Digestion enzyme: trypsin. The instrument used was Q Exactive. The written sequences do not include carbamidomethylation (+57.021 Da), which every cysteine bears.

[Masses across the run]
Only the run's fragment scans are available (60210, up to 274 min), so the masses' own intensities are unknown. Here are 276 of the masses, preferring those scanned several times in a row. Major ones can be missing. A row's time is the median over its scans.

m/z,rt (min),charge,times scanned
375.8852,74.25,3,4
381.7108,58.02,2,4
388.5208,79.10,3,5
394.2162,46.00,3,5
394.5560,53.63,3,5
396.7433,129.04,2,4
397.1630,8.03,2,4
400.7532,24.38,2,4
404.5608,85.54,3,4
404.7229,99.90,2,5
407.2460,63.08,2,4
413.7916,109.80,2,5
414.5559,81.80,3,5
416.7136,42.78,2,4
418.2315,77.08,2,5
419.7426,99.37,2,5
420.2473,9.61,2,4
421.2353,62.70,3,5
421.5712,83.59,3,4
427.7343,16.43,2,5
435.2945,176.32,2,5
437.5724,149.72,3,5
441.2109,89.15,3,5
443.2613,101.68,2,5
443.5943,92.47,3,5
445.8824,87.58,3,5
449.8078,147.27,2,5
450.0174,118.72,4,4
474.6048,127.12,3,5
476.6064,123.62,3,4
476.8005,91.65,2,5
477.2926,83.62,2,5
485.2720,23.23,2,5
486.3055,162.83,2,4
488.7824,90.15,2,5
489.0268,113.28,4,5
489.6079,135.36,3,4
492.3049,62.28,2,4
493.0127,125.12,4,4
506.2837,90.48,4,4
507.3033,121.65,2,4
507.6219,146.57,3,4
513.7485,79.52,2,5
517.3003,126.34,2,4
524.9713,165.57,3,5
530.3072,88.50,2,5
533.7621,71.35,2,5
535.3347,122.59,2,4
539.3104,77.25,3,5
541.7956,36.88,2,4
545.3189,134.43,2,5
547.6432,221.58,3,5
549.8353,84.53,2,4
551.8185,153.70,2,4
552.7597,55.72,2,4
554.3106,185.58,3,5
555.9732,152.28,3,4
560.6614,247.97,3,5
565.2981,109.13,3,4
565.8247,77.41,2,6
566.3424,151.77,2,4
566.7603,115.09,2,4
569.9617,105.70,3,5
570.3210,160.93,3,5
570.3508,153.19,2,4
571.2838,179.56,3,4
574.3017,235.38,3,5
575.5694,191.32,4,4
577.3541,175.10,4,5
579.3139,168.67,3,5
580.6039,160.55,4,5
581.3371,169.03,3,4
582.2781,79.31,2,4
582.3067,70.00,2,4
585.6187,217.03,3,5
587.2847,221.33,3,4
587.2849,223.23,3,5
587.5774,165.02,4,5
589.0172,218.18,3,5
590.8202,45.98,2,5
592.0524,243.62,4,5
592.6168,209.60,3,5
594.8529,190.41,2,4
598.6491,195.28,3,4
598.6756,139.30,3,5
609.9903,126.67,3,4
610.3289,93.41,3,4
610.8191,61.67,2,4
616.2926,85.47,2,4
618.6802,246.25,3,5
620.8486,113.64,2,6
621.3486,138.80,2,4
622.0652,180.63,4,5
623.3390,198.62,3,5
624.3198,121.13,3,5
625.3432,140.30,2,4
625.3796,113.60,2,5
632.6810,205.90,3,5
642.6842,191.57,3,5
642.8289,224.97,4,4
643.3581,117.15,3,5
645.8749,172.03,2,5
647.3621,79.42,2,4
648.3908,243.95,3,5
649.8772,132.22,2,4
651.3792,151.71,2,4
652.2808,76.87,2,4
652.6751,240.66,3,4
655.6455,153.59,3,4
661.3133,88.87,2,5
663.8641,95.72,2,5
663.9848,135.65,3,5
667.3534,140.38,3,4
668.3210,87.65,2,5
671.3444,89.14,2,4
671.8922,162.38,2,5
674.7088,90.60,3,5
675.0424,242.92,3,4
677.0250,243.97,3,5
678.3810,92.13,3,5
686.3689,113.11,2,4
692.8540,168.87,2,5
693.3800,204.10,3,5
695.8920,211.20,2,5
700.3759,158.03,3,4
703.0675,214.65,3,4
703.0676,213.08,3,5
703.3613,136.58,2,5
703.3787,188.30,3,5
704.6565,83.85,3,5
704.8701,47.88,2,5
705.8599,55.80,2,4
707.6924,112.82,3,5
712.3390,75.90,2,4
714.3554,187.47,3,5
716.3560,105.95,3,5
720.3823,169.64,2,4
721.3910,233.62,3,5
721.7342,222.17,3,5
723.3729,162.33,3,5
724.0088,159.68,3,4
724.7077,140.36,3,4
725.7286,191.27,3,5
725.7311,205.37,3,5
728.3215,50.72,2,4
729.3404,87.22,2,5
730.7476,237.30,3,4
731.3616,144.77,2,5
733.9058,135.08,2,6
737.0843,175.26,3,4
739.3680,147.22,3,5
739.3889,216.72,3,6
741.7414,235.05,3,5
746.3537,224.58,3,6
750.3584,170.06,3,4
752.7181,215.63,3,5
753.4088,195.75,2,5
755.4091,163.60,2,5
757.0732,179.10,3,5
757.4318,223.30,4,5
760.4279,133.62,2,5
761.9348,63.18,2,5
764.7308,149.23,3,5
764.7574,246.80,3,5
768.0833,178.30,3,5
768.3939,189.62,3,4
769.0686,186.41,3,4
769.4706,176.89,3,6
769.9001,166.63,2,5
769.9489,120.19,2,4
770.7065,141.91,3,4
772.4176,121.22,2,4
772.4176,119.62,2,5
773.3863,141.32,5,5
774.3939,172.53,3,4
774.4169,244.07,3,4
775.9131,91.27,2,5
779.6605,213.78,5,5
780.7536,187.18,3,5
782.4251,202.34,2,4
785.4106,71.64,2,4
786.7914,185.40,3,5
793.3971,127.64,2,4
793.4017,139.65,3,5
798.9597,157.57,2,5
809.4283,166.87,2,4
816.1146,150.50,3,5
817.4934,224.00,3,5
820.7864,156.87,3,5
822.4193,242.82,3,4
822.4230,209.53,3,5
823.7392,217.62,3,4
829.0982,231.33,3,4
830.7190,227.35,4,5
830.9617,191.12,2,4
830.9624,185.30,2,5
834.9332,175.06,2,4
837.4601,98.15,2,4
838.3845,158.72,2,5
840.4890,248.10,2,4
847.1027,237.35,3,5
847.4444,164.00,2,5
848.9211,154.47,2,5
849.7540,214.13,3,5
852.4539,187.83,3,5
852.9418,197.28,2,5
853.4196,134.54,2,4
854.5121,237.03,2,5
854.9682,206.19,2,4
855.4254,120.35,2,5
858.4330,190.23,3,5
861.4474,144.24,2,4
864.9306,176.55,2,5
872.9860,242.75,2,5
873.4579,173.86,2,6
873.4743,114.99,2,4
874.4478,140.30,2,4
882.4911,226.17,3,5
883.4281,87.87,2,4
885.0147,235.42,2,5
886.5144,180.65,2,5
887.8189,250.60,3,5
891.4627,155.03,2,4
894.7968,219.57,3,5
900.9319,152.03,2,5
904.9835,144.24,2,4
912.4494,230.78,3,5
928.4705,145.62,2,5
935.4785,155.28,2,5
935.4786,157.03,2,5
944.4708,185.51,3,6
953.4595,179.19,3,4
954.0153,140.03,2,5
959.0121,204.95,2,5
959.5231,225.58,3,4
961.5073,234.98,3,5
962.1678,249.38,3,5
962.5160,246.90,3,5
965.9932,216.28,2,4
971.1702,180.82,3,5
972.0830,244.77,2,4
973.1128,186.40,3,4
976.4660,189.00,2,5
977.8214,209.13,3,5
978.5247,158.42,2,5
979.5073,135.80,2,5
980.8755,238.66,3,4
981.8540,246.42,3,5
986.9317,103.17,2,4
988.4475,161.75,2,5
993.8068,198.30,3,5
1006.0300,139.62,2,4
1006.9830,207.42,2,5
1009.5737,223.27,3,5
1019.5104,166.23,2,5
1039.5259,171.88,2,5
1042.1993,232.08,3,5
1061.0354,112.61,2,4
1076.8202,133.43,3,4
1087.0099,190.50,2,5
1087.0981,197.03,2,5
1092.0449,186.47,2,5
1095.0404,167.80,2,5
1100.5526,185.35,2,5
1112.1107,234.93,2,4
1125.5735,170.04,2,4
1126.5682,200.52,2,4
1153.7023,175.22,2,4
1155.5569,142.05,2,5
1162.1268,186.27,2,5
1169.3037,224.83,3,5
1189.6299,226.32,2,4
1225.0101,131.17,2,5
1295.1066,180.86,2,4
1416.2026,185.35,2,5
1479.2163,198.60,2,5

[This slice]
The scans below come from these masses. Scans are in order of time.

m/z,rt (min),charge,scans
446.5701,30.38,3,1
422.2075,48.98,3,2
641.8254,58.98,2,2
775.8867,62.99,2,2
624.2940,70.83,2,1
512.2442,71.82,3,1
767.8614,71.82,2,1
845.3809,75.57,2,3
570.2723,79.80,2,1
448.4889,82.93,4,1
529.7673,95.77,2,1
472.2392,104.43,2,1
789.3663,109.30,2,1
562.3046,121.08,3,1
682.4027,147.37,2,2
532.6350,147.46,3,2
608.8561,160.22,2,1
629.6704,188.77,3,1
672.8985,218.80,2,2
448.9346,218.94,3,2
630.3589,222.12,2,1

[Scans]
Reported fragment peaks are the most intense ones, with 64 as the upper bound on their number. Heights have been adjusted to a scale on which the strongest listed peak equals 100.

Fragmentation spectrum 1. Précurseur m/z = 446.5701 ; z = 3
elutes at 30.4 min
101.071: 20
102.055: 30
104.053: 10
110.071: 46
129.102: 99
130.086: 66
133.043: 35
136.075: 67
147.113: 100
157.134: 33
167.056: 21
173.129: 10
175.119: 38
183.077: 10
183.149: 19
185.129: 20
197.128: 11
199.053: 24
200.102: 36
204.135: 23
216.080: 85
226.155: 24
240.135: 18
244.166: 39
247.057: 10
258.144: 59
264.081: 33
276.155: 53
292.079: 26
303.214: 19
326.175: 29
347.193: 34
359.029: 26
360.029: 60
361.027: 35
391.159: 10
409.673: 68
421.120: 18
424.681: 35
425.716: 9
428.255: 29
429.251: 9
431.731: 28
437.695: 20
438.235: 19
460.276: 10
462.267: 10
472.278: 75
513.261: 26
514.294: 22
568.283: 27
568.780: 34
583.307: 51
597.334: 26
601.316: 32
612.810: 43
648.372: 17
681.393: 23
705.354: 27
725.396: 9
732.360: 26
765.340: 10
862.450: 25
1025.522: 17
Annotated peaks: imm Q = 101.071 | imm E = 102.055 | imm H = 110.071 | y1-18 = 129.102 | y1-17 = 130.086 | imm Y = 136.075 | y1 = 147.113 | a2 = 157.134 | b2 = 185.129 | y2-18 = 258.144 | y2 = 276.155 | y3 = 347.193 | y7^2 = 431.731 | y4 = 460.276 | y8^2 = 513.261 | y9-18^2 = 568.283 | y9-17^2 = 568.780 | y5 = 597.334 | y10^2 = 612.810 | y6 = 725.396 | y7 = 862.450 | y8 = 1025.522
First choice: IAQYHQHLAEK
Reliability: 0.99
Further peaks fit a co-eluting peptide: CMEPVEK (2+, m/z 446.70): b2 = 292.079 | b3 = 421.120 | y4 = 472.278 | y5 = 601.316 | y6 = 732.360

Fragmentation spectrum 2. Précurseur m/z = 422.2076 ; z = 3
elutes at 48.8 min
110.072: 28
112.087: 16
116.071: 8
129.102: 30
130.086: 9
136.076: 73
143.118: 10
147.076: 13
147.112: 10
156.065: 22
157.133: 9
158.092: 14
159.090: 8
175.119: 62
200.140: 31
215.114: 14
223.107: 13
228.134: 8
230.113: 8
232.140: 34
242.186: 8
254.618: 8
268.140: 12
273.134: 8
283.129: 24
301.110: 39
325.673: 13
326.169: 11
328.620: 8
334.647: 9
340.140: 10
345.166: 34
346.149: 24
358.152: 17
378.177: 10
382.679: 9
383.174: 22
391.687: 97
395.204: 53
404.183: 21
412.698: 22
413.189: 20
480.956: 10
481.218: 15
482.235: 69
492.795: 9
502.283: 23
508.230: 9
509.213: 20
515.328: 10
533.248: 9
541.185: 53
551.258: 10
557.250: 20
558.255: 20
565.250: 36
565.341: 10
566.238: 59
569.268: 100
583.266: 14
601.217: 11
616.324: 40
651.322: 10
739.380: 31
Annotated peaks: imm H = 110.072 | imm R-17 = 112.087 | imm Y = 136.076 | y1-17 = 158.092 | y1 = 175.119 | y2-17 = 215.114 | y2 = 232.140 | b4-18^2 = 254.618 | b5-18^2 = 283.129 | b3-18 = 345.166 | b3-17 = 346.149 | int HYG = 358.152 | y3-17 = 378.177 | y3 = 395.204 | y4 = 482.235 | b4-18 = 508.230 | b4-17 = 509.213 | y5-18 = 551.258 | b5-18 = 565.250 | b5-17 = 566.238 | y5 = 569.268 | b5 = 583.266 | y7 = 739.380
First choice: QPHYGISSYGR
Reliability: 0.99

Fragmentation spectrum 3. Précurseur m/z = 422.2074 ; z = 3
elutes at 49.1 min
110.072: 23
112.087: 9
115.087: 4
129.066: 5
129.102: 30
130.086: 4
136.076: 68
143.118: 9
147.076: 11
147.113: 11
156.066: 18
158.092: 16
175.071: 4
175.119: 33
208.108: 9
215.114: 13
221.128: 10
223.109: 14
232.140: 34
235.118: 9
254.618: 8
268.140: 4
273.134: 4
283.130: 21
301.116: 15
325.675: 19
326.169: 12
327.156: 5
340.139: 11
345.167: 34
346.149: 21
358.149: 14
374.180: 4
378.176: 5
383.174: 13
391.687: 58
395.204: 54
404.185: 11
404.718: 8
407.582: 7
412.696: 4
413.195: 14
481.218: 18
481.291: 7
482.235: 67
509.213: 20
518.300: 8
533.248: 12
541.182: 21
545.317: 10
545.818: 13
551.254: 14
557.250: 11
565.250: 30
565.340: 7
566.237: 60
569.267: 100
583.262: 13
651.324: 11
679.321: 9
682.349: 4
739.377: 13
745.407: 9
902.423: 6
Same precursor as scan 2 and at about the same time. Shared peaks include that scan's b5, y1, y2, y3, y4, y5 and y7.
Annotated peaks: imm H = 110.072 | imm R-17 = 112.087 | imm Y = 136.076 | int SS-28 = 147.076 | y1-17 = 158.092 | int SS = 175.071 | y1 = 175.119 | b2-18 = 208.108 | y2-17 = 215.114 | y2 = 232.140 | int PH = 235.118 | b4-18^2 = 254.618 | b5-18^2 = 283.130 | b3-18 = 345.167 | b3-17 = 346.149 | int HYG = 358.149 | y3-17 = 378.176 | y3 = 395.204 | y4 = 482.235 | b4-17 = 509.213 | y5-18 = 551.254 | b5-18 = 565.250 | b5-17 = 566.237 | y5 = 569.267 | b5 = 583.262 | b6-17 = 679.321 | y6 = 682.349 | y7 = 739.377
First choice: QPHYGISSYGR
Reliability: 0.99

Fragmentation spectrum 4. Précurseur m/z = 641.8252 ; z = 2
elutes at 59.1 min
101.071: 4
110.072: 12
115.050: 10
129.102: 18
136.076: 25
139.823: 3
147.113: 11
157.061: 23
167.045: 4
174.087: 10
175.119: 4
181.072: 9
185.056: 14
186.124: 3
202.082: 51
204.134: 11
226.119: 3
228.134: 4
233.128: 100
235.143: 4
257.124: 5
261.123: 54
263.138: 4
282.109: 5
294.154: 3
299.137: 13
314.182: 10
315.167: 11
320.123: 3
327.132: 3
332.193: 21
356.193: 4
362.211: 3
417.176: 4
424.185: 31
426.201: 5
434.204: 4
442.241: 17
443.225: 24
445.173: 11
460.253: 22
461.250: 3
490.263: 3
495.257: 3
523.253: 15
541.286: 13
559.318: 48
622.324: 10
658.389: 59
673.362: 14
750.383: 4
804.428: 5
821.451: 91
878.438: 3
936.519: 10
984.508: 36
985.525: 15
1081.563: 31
Annotated peaks: imm Q = 101.071 | y1-18 = 129.102 | imm Y = 136.076 | y1 = 147.113 | a2 = 174.087 | b2-17 = 185.056 | y2-18 = 186.124 | b2 = 202.082 | y2 = 204.134 | int VQ = 228.134 | int PY-28 = 233.128 | int YV-28 = 235.143 | int QQ = 257.124 | int PY = 261.123 | int YV = 263.138 | b3-17 = 282.109 | b3 = 299.137 | y3-18 = 314.182 | y3-17 = 315.167 | int YY = 327.132 | y3 = 332.193 | int VQQ = 356.193 | int PYY = 424.185 | int YYV = 426.201 | y4-18 = 442.241 | y4-17 = 443.225 | b4-17 = 445.173 | y4 = 460.253 | int YVVQ = 490.263 | int PYYV = 523.253 | y9^2 = 541.286 | y5 = 559.318 | int PYYVV = 622.324 | y6 = 658.389 | int PYYVVQ = 750.383 | y7-17 = 804.428 | y7 = 821.451 | y8 = 984.508 | y9 = 1081.563
First choice: SNPYYVVQQGK
Reliability: 0.99

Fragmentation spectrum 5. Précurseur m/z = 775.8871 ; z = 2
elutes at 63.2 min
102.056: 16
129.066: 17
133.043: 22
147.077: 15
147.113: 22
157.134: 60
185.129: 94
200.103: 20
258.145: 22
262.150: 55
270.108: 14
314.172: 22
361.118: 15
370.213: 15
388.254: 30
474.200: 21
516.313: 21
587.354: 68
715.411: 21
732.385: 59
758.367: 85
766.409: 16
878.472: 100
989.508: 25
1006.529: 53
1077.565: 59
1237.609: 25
Annotated peaks: imm E = 102.056 | imm C(cam) = 133.043 | y1 = 147.113 | a2 = 157.134 | b2 = 185.129 | int AQ = 200.103 | y2-17 = 258.145 | b3 = 314.172 | int AEC = 361.118 | y3 = 388.254 | b4 = 474.200 | y4 = 516.313 | y5 = 587.354 | y6 = 715.411 | y7 = 878.472 | y8-17 = 989.508 | y8 = 1006.529 | y9 = 1077.565 | y10 = 1237.609
First choice: LAECAQYQAQLQK
Reliability: 0.99

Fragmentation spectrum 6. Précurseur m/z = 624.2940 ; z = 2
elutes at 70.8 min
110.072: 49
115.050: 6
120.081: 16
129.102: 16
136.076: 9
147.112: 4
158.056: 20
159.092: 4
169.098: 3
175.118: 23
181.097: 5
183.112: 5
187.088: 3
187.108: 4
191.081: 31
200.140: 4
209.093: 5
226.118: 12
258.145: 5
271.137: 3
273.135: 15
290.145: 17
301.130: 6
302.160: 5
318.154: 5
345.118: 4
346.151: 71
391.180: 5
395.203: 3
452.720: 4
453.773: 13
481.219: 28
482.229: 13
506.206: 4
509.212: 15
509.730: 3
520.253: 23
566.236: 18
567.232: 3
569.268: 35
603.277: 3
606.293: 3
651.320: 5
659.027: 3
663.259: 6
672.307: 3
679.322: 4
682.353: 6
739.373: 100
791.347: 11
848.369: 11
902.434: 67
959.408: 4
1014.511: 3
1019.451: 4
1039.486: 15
Against scan 3, the neutral mass is about 17.03 Da lighter. Shared peaks include scan 3's y1, y3, y4, y5, y6 and y7. Shifted by that mass: scan 3's b5 to 566.236.
Annotated peaks: imm H = 110.072 | imm Y = 136.076 | y1 = 175.118 | a2 = 181.097 | b2-18 = 191.081 | b2 = 209.093 | int GIS = 258.145 | int HY-28 = 273.135 | int HY = 301.130 | a3 = 318.154 | b3 = 346.151 | y3 = 395.203 | a4 = 481.219 | y4 = 482.229 | b4 = 509.212 | y9^2 = 520.253 | b5 = 566.236 | y5 = 569.268 | a6 = 651.320 | b6 = 679.322 | y6 = 682.353 | y7 = 739.373 | y8 = 902.434 | y9 = 1039.486
First choice: (-17.03)-QPHYGISSYGR
Reliability: 0.99

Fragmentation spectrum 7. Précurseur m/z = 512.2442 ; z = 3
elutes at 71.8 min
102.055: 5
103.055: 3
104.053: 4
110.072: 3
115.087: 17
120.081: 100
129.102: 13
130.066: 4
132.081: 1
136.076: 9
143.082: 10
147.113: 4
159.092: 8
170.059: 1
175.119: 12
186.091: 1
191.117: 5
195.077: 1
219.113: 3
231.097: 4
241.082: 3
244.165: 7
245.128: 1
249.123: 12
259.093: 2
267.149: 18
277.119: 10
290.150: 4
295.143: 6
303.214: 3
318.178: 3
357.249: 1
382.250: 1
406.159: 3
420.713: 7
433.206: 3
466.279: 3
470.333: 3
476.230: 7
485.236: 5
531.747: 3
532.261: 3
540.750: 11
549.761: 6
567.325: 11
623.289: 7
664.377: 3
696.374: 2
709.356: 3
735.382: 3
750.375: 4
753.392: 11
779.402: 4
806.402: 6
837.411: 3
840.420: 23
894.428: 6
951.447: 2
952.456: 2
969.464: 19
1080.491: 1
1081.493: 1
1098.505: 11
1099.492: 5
Annotated peaks: imm E = 102.055 | a2 = 115.087 | imm F = 120.081 | imm Y = 136.076 | b2 = 143.082 | y1 = 175.119 | int AF-28 = 191.117 | int AF = 219.113 | int ET = 231.097 | int EE-18 = 241.082 | int FE-28 = 249.123 | int EE = 259.093 | int FF-28 = 267.149 | int FE = 277.119 | b3 = 290.150 | int FF = 295.143 | y2 = 303.214 | int FEE = 406.159 | y7^2 = 420.713 | y3 = 466.279 | y8-18^2 = 476.230 | y8^2 = 485.236 | y9-18^2 = 540.750 | y9^2 = 549.761 | y4 = 567.325 | y10^2 = 623.289 | y5 = 696.374 | y6-18 = 735.382 | y6 = 753.392 | y7 = 840.420 | y8-18 = 951.447 | y8 = 969.464 | y9-18 = 1080.491 | y9-18 M+1 = 1081.493 | y9 = 1098.505
First choice: AAFFEESGETYKR
Reliability: 0.99

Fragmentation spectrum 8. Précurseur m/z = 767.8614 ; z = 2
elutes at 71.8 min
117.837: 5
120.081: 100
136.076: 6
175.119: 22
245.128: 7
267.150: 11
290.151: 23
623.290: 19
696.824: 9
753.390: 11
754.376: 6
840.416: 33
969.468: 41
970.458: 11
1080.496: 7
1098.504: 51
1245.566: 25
The same neutral mass as scan 7, in a different charge state and at about the same time. Shared peaks include that scan's b3, y1, y6, y7, y8, y9 and y10^2.
Annotated peaks: imm F = 120.081 | imm Y = 136.076 | y1 = 175.119 | b3 = 290.151 | y10^2 = 623.290 | y11^2 = 696.824 | y6 = 753.390 | y7 = 840.416 | y8 = 969.468 | y9-18 = 1080.496 | y9 = 1098.504 | y10 = 1245.566
First choice: AAFFEESGETYKR
Reliability: 0.99

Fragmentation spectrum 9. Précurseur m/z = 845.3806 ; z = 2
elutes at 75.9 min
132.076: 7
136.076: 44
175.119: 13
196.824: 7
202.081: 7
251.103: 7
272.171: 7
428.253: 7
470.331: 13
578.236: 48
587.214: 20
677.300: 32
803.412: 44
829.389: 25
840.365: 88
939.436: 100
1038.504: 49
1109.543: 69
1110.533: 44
Annotated peaks: imm Y = 136.076 | y1 = 175.119 | int SN = 202.081 | b2 = 251.103 | y5 = 578.236 | y6 = 677.300 | y7 = 840.365 | y8 = 939.436 | y9 = 1038.504 | y10 = 1109.543
First choice: YSNSEAVVYVGCGER
Reliability: 0.99

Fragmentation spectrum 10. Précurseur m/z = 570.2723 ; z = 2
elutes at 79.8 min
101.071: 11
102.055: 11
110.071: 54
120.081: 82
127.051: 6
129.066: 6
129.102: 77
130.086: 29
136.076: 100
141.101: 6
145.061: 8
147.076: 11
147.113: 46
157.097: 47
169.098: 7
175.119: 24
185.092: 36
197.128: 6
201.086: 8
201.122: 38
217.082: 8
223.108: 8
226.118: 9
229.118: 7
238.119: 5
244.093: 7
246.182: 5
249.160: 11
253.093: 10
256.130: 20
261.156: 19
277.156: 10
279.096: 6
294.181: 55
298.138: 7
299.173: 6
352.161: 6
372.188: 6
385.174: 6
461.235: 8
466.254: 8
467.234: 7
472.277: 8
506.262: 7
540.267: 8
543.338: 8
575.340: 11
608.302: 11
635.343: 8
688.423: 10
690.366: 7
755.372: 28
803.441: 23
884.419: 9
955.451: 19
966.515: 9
Annotated peaks: imm E = 102.055 | imm F = 120.081 | y1-18 = 129.102 | y1-17 = 130.086 | y1 = 147.113 | a2 = 157.097 | b2 = 185.092 | b3-18 = 238.119 | b3 = 256.130 | y2 = 261.156 | int PAE = 298.138 | y3-18 = 372.188 | b4 = 385.174 | y4 = 461.235 | y5 = 608.302 | y6 = 755.372 | y7 = 884.419 | y8 = 955.451
First choice: SPAEFFAENK
Reliability: 0.99

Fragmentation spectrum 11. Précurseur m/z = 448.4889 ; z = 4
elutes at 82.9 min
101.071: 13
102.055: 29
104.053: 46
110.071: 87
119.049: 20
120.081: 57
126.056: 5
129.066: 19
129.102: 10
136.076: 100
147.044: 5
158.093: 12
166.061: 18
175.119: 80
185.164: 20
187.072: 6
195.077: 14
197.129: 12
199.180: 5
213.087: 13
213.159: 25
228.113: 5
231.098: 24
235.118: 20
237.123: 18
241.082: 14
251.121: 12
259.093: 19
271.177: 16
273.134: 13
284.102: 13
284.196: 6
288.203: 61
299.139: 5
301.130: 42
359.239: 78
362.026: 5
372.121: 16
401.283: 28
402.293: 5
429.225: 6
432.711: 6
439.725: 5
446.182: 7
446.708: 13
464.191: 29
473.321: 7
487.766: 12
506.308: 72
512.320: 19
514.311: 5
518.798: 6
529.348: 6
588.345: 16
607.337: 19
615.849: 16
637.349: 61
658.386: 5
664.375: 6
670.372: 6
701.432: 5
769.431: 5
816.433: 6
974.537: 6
Annotated peaks: no assignments
First choice: none found

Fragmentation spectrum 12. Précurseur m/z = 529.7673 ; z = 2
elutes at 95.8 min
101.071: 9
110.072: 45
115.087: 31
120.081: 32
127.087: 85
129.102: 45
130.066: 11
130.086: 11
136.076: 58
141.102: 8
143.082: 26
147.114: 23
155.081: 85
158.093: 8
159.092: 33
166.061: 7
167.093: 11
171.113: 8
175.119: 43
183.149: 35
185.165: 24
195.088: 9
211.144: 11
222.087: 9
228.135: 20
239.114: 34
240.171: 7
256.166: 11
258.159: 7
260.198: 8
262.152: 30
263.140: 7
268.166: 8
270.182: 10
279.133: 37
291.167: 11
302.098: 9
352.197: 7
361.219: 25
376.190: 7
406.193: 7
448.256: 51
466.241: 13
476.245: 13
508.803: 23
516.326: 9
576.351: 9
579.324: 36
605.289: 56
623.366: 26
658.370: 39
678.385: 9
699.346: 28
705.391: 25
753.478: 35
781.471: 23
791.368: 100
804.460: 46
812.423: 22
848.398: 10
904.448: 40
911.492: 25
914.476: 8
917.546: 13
Annotated peaks: a2 = 127.087 | b2 = 155.081 | y1-17 = 158.093 | imm W = 159.092 | y1 = 175.119 | a3 = 240.171 | y2 = 262.152 | b3 = 268.166 | y3 = 361.219 | y5 = 605.289 | y6 = 791.368 | y7 = 904.448
First choice: GPLWDEVSR
Reliability: 0.98

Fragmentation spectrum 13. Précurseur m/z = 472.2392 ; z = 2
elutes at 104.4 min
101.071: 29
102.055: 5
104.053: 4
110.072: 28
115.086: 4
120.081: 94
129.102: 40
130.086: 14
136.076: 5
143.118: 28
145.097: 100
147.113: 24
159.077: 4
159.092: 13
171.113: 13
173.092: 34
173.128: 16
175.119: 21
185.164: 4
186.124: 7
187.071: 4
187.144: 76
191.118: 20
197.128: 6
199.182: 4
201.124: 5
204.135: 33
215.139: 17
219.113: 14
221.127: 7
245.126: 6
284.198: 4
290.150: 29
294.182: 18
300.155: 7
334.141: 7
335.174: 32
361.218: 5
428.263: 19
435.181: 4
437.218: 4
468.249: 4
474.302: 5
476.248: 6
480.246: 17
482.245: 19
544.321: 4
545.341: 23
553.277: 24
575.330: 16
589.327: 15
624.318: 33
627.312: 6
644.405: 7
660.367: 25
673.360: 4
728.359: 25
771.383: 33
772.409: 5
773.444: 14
Annotated peaks: imm M = 104.053 | imm F = 120.081 | y1-18 = 129.102 | y1-17 = 130.086 | a2 = 145.097 | y1 = 147.113 | b2 = 173.092 | y2-18 = 186.124 | int AF-28 = 191.118 | y2 = 204.135 | int AF = 219.113 | int AFA = 290.150 | y3 = 335.174 | int FAAF = 437.218 | y4 = 482.245 | y5 = 553.277 | y6 = 624.318 | y7 = 771.383
First choice: TAFAAFMGK
Reliability: 0.99

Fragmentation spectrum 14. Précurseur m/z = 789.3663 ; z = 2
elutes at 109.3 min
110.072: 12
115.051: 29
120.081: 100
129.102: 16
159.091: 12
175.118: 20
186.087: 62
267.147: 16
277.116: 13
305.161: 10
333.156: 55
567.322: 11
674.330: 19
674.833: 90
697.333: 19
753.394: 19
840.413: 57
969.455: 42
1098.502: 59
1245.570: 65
Compared with scan 7, the neutral mass is about 43.01 Da heavier. Recurring here: scan 7's y1, y4, y6, y7, y8 and y9. Shifted by that mass: scan 7's b2 to 186.087, b3 to 333.156.
Annotated peaks: b1 = 115.051 | imm F = 120.081 | y1 = 175.118 | b2 = 186.087 | int FE = 277.116 | a3 = 305.161 | b3 = 333.156 | y4 = 567.322 | y6 = 753.394 | y7 = 840.413 | y8 = 969.455 | y9 = 1098.502 | y10 = 1245.570
First choice: (+43.01)-AAFFEESGETYKR
Reliability: 0.85

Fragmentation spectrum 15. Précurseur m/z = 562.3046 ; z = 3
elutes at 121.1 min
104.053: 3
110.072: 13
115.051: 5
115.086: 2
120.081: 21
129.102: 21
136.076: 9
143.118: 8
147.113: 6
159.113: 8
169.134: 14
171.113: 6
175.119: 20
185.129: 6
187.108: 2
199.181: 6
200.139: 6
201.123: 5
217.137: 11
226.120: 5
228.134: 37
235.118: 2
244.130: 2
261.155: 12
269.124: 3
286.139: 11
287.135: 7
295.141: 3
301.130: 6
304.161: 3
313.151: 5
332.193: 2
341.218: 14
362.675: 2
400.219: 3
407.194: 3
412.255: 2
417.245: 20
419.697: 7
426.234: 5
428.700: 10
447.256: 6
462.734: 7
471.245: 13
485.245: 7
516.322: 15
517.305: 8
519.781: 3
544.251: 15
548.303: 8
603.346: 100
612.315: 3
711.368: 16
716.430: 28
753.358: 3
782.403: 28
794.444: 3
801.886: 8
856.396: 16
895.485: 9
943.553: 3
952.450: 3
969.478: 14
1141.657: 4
Annotated peaks: imm H = 110.072 | imm Y = 136.076 | int SV-28 = 159.113 | y1 = 175.119 | int SV = 187.108 | int NL-28 = 200.139 | int LS = 201.123 | b2-18 = 226.120 | int NL = 228.134 | int HP = 235.118 | b2 = 244.130 | y2-17 = 287.135 | int PTN-18 = 295.141 | int YH = 301.130 | y2 = 304.161 | int PTN = 313.151 | int NLL = 341.218 | b6-18^2 = 362.675 | y3-17 = 400.219 | b3 = 407.194 | y3 = 417.245 | b7-18^2 = 419.697 | int PTNL = 426.234 | b7^2 = 428.700 | b8^2 = 485.245 | b4 = 544.251 | y5 = 603.346 | y6 = 716.430 | b7 = 856.396 | y8 = 943.553 | b8-17 = 952.450 | b8 = 969.478 | y10 = 1141.657
First choice: N(+0.98)KYHPTNLLSVIER
Reliability: 0.95

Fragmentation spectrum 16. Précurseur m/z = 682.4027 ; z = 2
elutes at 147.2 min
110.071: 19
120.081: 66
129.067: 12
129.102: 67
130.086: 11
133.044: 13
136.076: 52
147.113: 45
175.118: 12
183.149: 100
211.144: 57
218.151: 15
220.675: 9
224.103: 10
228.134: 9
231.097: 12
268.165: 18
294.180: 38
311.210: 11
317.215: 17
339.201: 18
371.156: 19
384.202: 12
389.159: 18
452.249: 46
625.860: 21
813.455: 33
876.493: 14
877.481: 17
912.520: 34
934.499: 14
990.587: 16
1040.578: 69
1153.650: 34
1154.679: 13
Annotated peaks: int GA = 129.067 | y1-18 = 129.102 | y1-17 = 130.086 | imm Y = 136.076 | y1 = 147.113 | a2 = 183.149 | b2 = 211.144 | y2 = 218.151 | int GAV = 228.134 | int PLG = 268.165 | y3 = 317.215 | int PLGA = 339.201 | y12^2 = 625.860 | y7 = 813.455 | y8 = 912.520 | b9 = 934.499 | y10 = 1040.578 | y11 = 1153.650
First choice: IPLGAVGYYIVAK
Reliability: 0.99

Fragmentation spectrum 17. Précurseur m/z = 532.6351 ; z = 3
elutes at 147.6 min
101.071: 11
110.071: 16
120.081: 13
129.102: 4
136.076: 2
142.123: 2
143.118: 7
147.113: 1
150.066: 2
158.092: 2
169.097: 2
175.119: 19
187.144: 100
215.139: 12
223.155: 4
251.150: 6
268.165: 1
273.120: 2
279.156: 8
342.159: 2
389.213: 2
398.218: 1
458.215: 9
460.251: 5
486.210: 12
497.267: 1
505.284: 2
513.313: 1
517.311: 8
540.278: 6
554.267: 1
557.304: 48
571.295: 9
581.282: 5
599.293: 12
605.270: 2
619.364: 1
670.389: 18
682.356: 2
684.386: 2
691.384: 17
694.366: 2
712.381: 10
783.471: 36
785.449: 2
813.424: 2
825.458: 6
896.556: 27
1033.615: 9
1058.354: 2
Annotated peaks: no assignments
First choice: unidentified

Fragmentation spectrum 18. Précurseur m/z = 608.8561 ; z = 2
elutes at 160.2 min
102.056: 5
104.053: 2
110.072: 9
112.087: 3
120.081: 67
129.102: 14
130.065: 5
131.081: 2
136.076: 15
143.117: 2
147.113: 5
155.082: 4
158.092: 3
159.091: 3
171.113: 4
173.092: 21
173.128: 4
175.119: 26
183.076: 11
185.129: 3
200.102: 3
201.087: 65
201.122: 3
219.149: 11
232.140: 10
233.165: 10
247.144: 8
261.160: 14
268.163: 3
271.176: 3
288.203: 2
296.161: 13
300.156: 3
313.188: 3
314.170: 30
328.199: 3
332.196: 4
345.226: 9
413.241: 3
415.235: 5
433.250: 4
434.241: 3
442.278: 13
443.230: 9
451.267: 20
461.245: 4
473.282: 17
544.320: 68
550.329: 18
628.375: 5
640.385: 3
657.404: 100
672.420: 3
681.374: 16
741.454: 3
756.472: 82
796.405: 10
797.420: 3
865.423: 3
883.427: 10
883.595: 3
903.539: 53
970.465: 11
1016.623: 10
Annotated peaks: a1 = 102.056 | imm R-17 = 112.087 | imm F = 120.081 | int LG-28 = 143.117 | y1-17 = 158.092 | int LG = 171.113 | a2 = 173.092 | y1 = 175.119 | b2-18 = 183.076 | int AL = 185.129 | int AQ = 200.102 | b2 = 201.087 | int FV-28 = 219.149 | y2 = 232.140 | int LF-28 = 233.165 | int FV = 247.144 | int LF = 261.160 | b3-18 = 296.161 | int LAQ = 313.188 | b3 = 314.170 | y3-17 = 328.199 | int ALF = 332.196 | y3 = 345.226 | b4-18 = 443.230 | y4 = 473.282 | y5 = 544.320 | y6 = 657.404 | y7 = 756.472 | y8 = 903.539 | y9 = 1016.623
First choice: EALFVLAQLGR
Reliability: 0.99

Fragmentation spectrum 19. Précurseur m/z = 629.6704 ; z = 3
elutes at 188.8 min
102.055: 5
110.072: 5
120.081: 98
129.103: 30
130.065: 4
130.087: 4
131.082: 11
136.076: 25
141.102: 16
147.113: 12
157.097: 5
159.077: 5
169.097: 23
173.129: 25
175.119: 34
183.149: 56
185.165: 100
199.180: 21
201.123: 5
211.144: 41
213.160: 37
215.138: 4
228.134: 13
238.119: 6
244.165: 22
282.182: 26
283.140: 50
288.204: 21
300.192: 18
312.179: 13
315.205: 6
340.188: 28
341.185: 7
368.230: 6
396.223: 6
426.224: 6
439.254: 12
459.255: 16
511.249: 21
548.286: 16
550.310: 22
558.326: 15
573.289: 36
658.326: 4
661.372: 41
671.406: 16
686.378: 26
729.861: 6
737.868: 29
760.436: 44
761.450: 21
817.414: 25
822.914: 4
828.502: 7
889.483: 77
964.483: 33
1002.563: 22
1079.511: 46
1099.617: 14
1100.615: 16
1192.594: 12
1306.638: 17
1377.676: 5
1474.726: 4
Annotated peaks: imm H = 110.072 | imm F = 120.081 | int PA-28 = 141.102 | int PA = 169.097 | int SL-28 = 173.129 | y1 = 175.119 | int LP-28 = 183.149 | a2 = 185.165 | int SL = 201.123 | int LP = 211.144 | b2 = 213.160 | int NL = 228.134 | b3-18 = 282.182 | int PAN = 283.140 | b3 = 300.192 | y2 = 312.179 | int LPAN = 396.223 | y3 = 426.224 | int PANLD = 511.249 | y4 = 573.289 | y5 = 686.378 | y12^2 = 737.868 | y6 = 817.414 | y7 = 964.483 | y8 = 1079.511 | y9 = 1192.594 | y10 = 1306.638 | y11 = 1377.676 | y12 = 1474.726
First choice: IVSLPANLDFMIFNHR
Reliability: 0.99

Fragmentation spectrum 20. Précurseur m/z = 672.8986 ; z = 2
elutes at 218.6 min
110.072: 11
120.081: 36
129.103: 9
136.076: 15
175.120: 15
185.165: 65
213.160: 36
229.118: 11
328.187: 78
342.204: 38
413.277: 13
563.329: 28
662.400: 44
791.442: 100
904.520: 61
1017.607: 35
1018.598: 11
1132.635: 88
Annotated peaks: imm F = 120.081 | a2 = 185.165 | b2 = 213.160 | int LD = 229.118 | b3 = 328.187 | int LDL = 342.204 | y4 = 563.329 | y5 = 662.400 | y6 = 791.442 | y7 = 904.520 | y8 = 1017.607 | y9 = 1132.635
First choice: VLDLLEVVQFR(+14.02)
Reliability: 0.30

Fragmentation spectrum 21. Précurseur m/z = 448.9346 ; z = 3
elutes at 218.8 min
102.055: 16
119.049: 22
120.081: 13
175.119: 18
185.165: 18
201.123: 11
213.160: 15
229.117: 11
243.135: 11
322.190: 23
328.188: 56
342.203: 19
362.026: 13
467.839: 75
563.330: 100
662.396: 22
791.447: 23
Annotated peaks: no assignments
First choice: none found

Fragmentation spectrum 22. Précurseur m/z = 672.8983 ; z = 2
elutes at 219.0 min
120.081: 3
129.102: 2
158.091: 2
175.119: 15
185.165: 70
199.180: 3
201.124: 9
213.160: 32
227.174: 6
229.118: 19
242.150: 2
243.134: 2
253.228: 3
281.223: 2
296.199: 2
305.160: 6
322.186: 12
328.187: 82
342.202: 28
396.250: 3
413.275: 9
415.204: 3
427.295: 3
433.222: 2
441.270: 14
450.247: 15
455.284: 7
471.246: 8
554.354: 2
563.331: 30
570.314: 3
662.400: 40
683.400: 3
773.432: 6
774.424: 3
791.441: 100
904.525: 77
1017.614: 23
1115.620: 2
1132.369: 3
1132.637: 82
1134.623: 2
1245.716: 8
Annotated peaks: no assignments
First choice: not identified

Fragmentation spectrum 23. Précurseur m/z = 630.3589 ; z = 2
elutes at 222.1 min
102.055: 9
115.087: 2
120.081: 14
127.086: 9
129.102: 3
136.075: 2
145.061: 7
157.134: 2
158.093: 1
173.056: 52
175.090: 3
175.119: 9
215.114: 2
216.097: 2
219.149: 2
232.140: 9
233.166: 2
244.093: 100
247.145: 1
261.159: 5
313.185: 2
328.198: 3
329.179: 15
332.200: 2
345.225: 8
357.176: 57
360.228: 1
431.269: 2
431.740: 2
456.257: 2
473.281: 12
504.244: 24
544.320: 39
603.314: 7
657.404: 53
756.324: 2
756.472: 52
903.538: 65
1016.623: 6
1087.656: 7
Compared with scan 18, this peptide measures about 43.01 Da heavier. Shared peaks include that scan's y2, y3, y4, y5, y6, y7, y8 and y9. Shifted by that mass: that scan's b2 to 244.093, b3 to 357.176.
Annotated peaks: imm E = 102.055 | imm F = 120.081 | a1 = 145.061 | y1-17 = 158.093 | b1 = 173.056 | y1 = 175.119 | y2-17 = 215.114 | a2 = 216.097 | int FV-28 = 219.149 | y2 = 232.140 | int LF-28 = 233.166 | b2 = 244.093 | int FV = 247.145 | int LF = 261.159 | int LAQ = 313.185 | y3-17 = 328.198 | a3 = 329.179 | y3 = 345.225 | b3 = 357.176 | int LFV = 360.228 | y4-17 = 456.257 | y4 = 473.281 | b4 = 504.244 | y5 = 544.320 | b5 = 603.314 | y6 = 657.404 | y7 = 756.472 | y8 = 903.538 | y9 = 1016.623 | y10 = 1087.656
First choice: (+43.01)-EALFVLAQLGR
Reliability: 0.90

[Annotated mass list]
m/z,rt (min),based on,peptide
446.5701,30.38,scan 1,IAQYHQHLAEK
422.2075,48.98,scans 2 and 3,QPHYGISSYGR
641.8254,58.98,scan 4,SNPYYVVQQGK
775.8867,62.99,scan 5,LAECAQYQAQLQK
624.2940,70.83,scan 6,(-17.03)-QPHYGISSYGR
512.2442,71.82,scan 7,AAFFEESGETYKR
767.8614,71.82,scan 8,AAFFEESGETYKR
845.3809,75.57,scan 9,YSNSEAVVYVGCGER
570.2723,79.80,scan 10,SPAEFFAENK
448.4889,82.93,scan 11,no label
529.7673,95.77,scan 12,GPLWDEVSR
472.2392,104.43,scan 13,TAFAAFMGK
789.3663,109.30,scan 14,(+43.01)-AAFFEESGETYKR
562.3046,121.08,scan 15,N(+0.98)KYHPTNLLSVIER
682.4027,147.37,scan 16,IPLGAVGYYIVAK
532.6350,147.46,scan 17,no label
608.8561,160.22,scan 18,EALFVLAQLGR
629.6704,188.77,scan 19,IVSLPANLDFMIFNHR
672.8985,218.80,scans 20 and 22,VLDLLEVVQFR(+14.02) (only a guess)
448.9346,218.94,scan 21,no label
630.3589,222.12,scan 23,(+43.01)-EALFVLAQLGR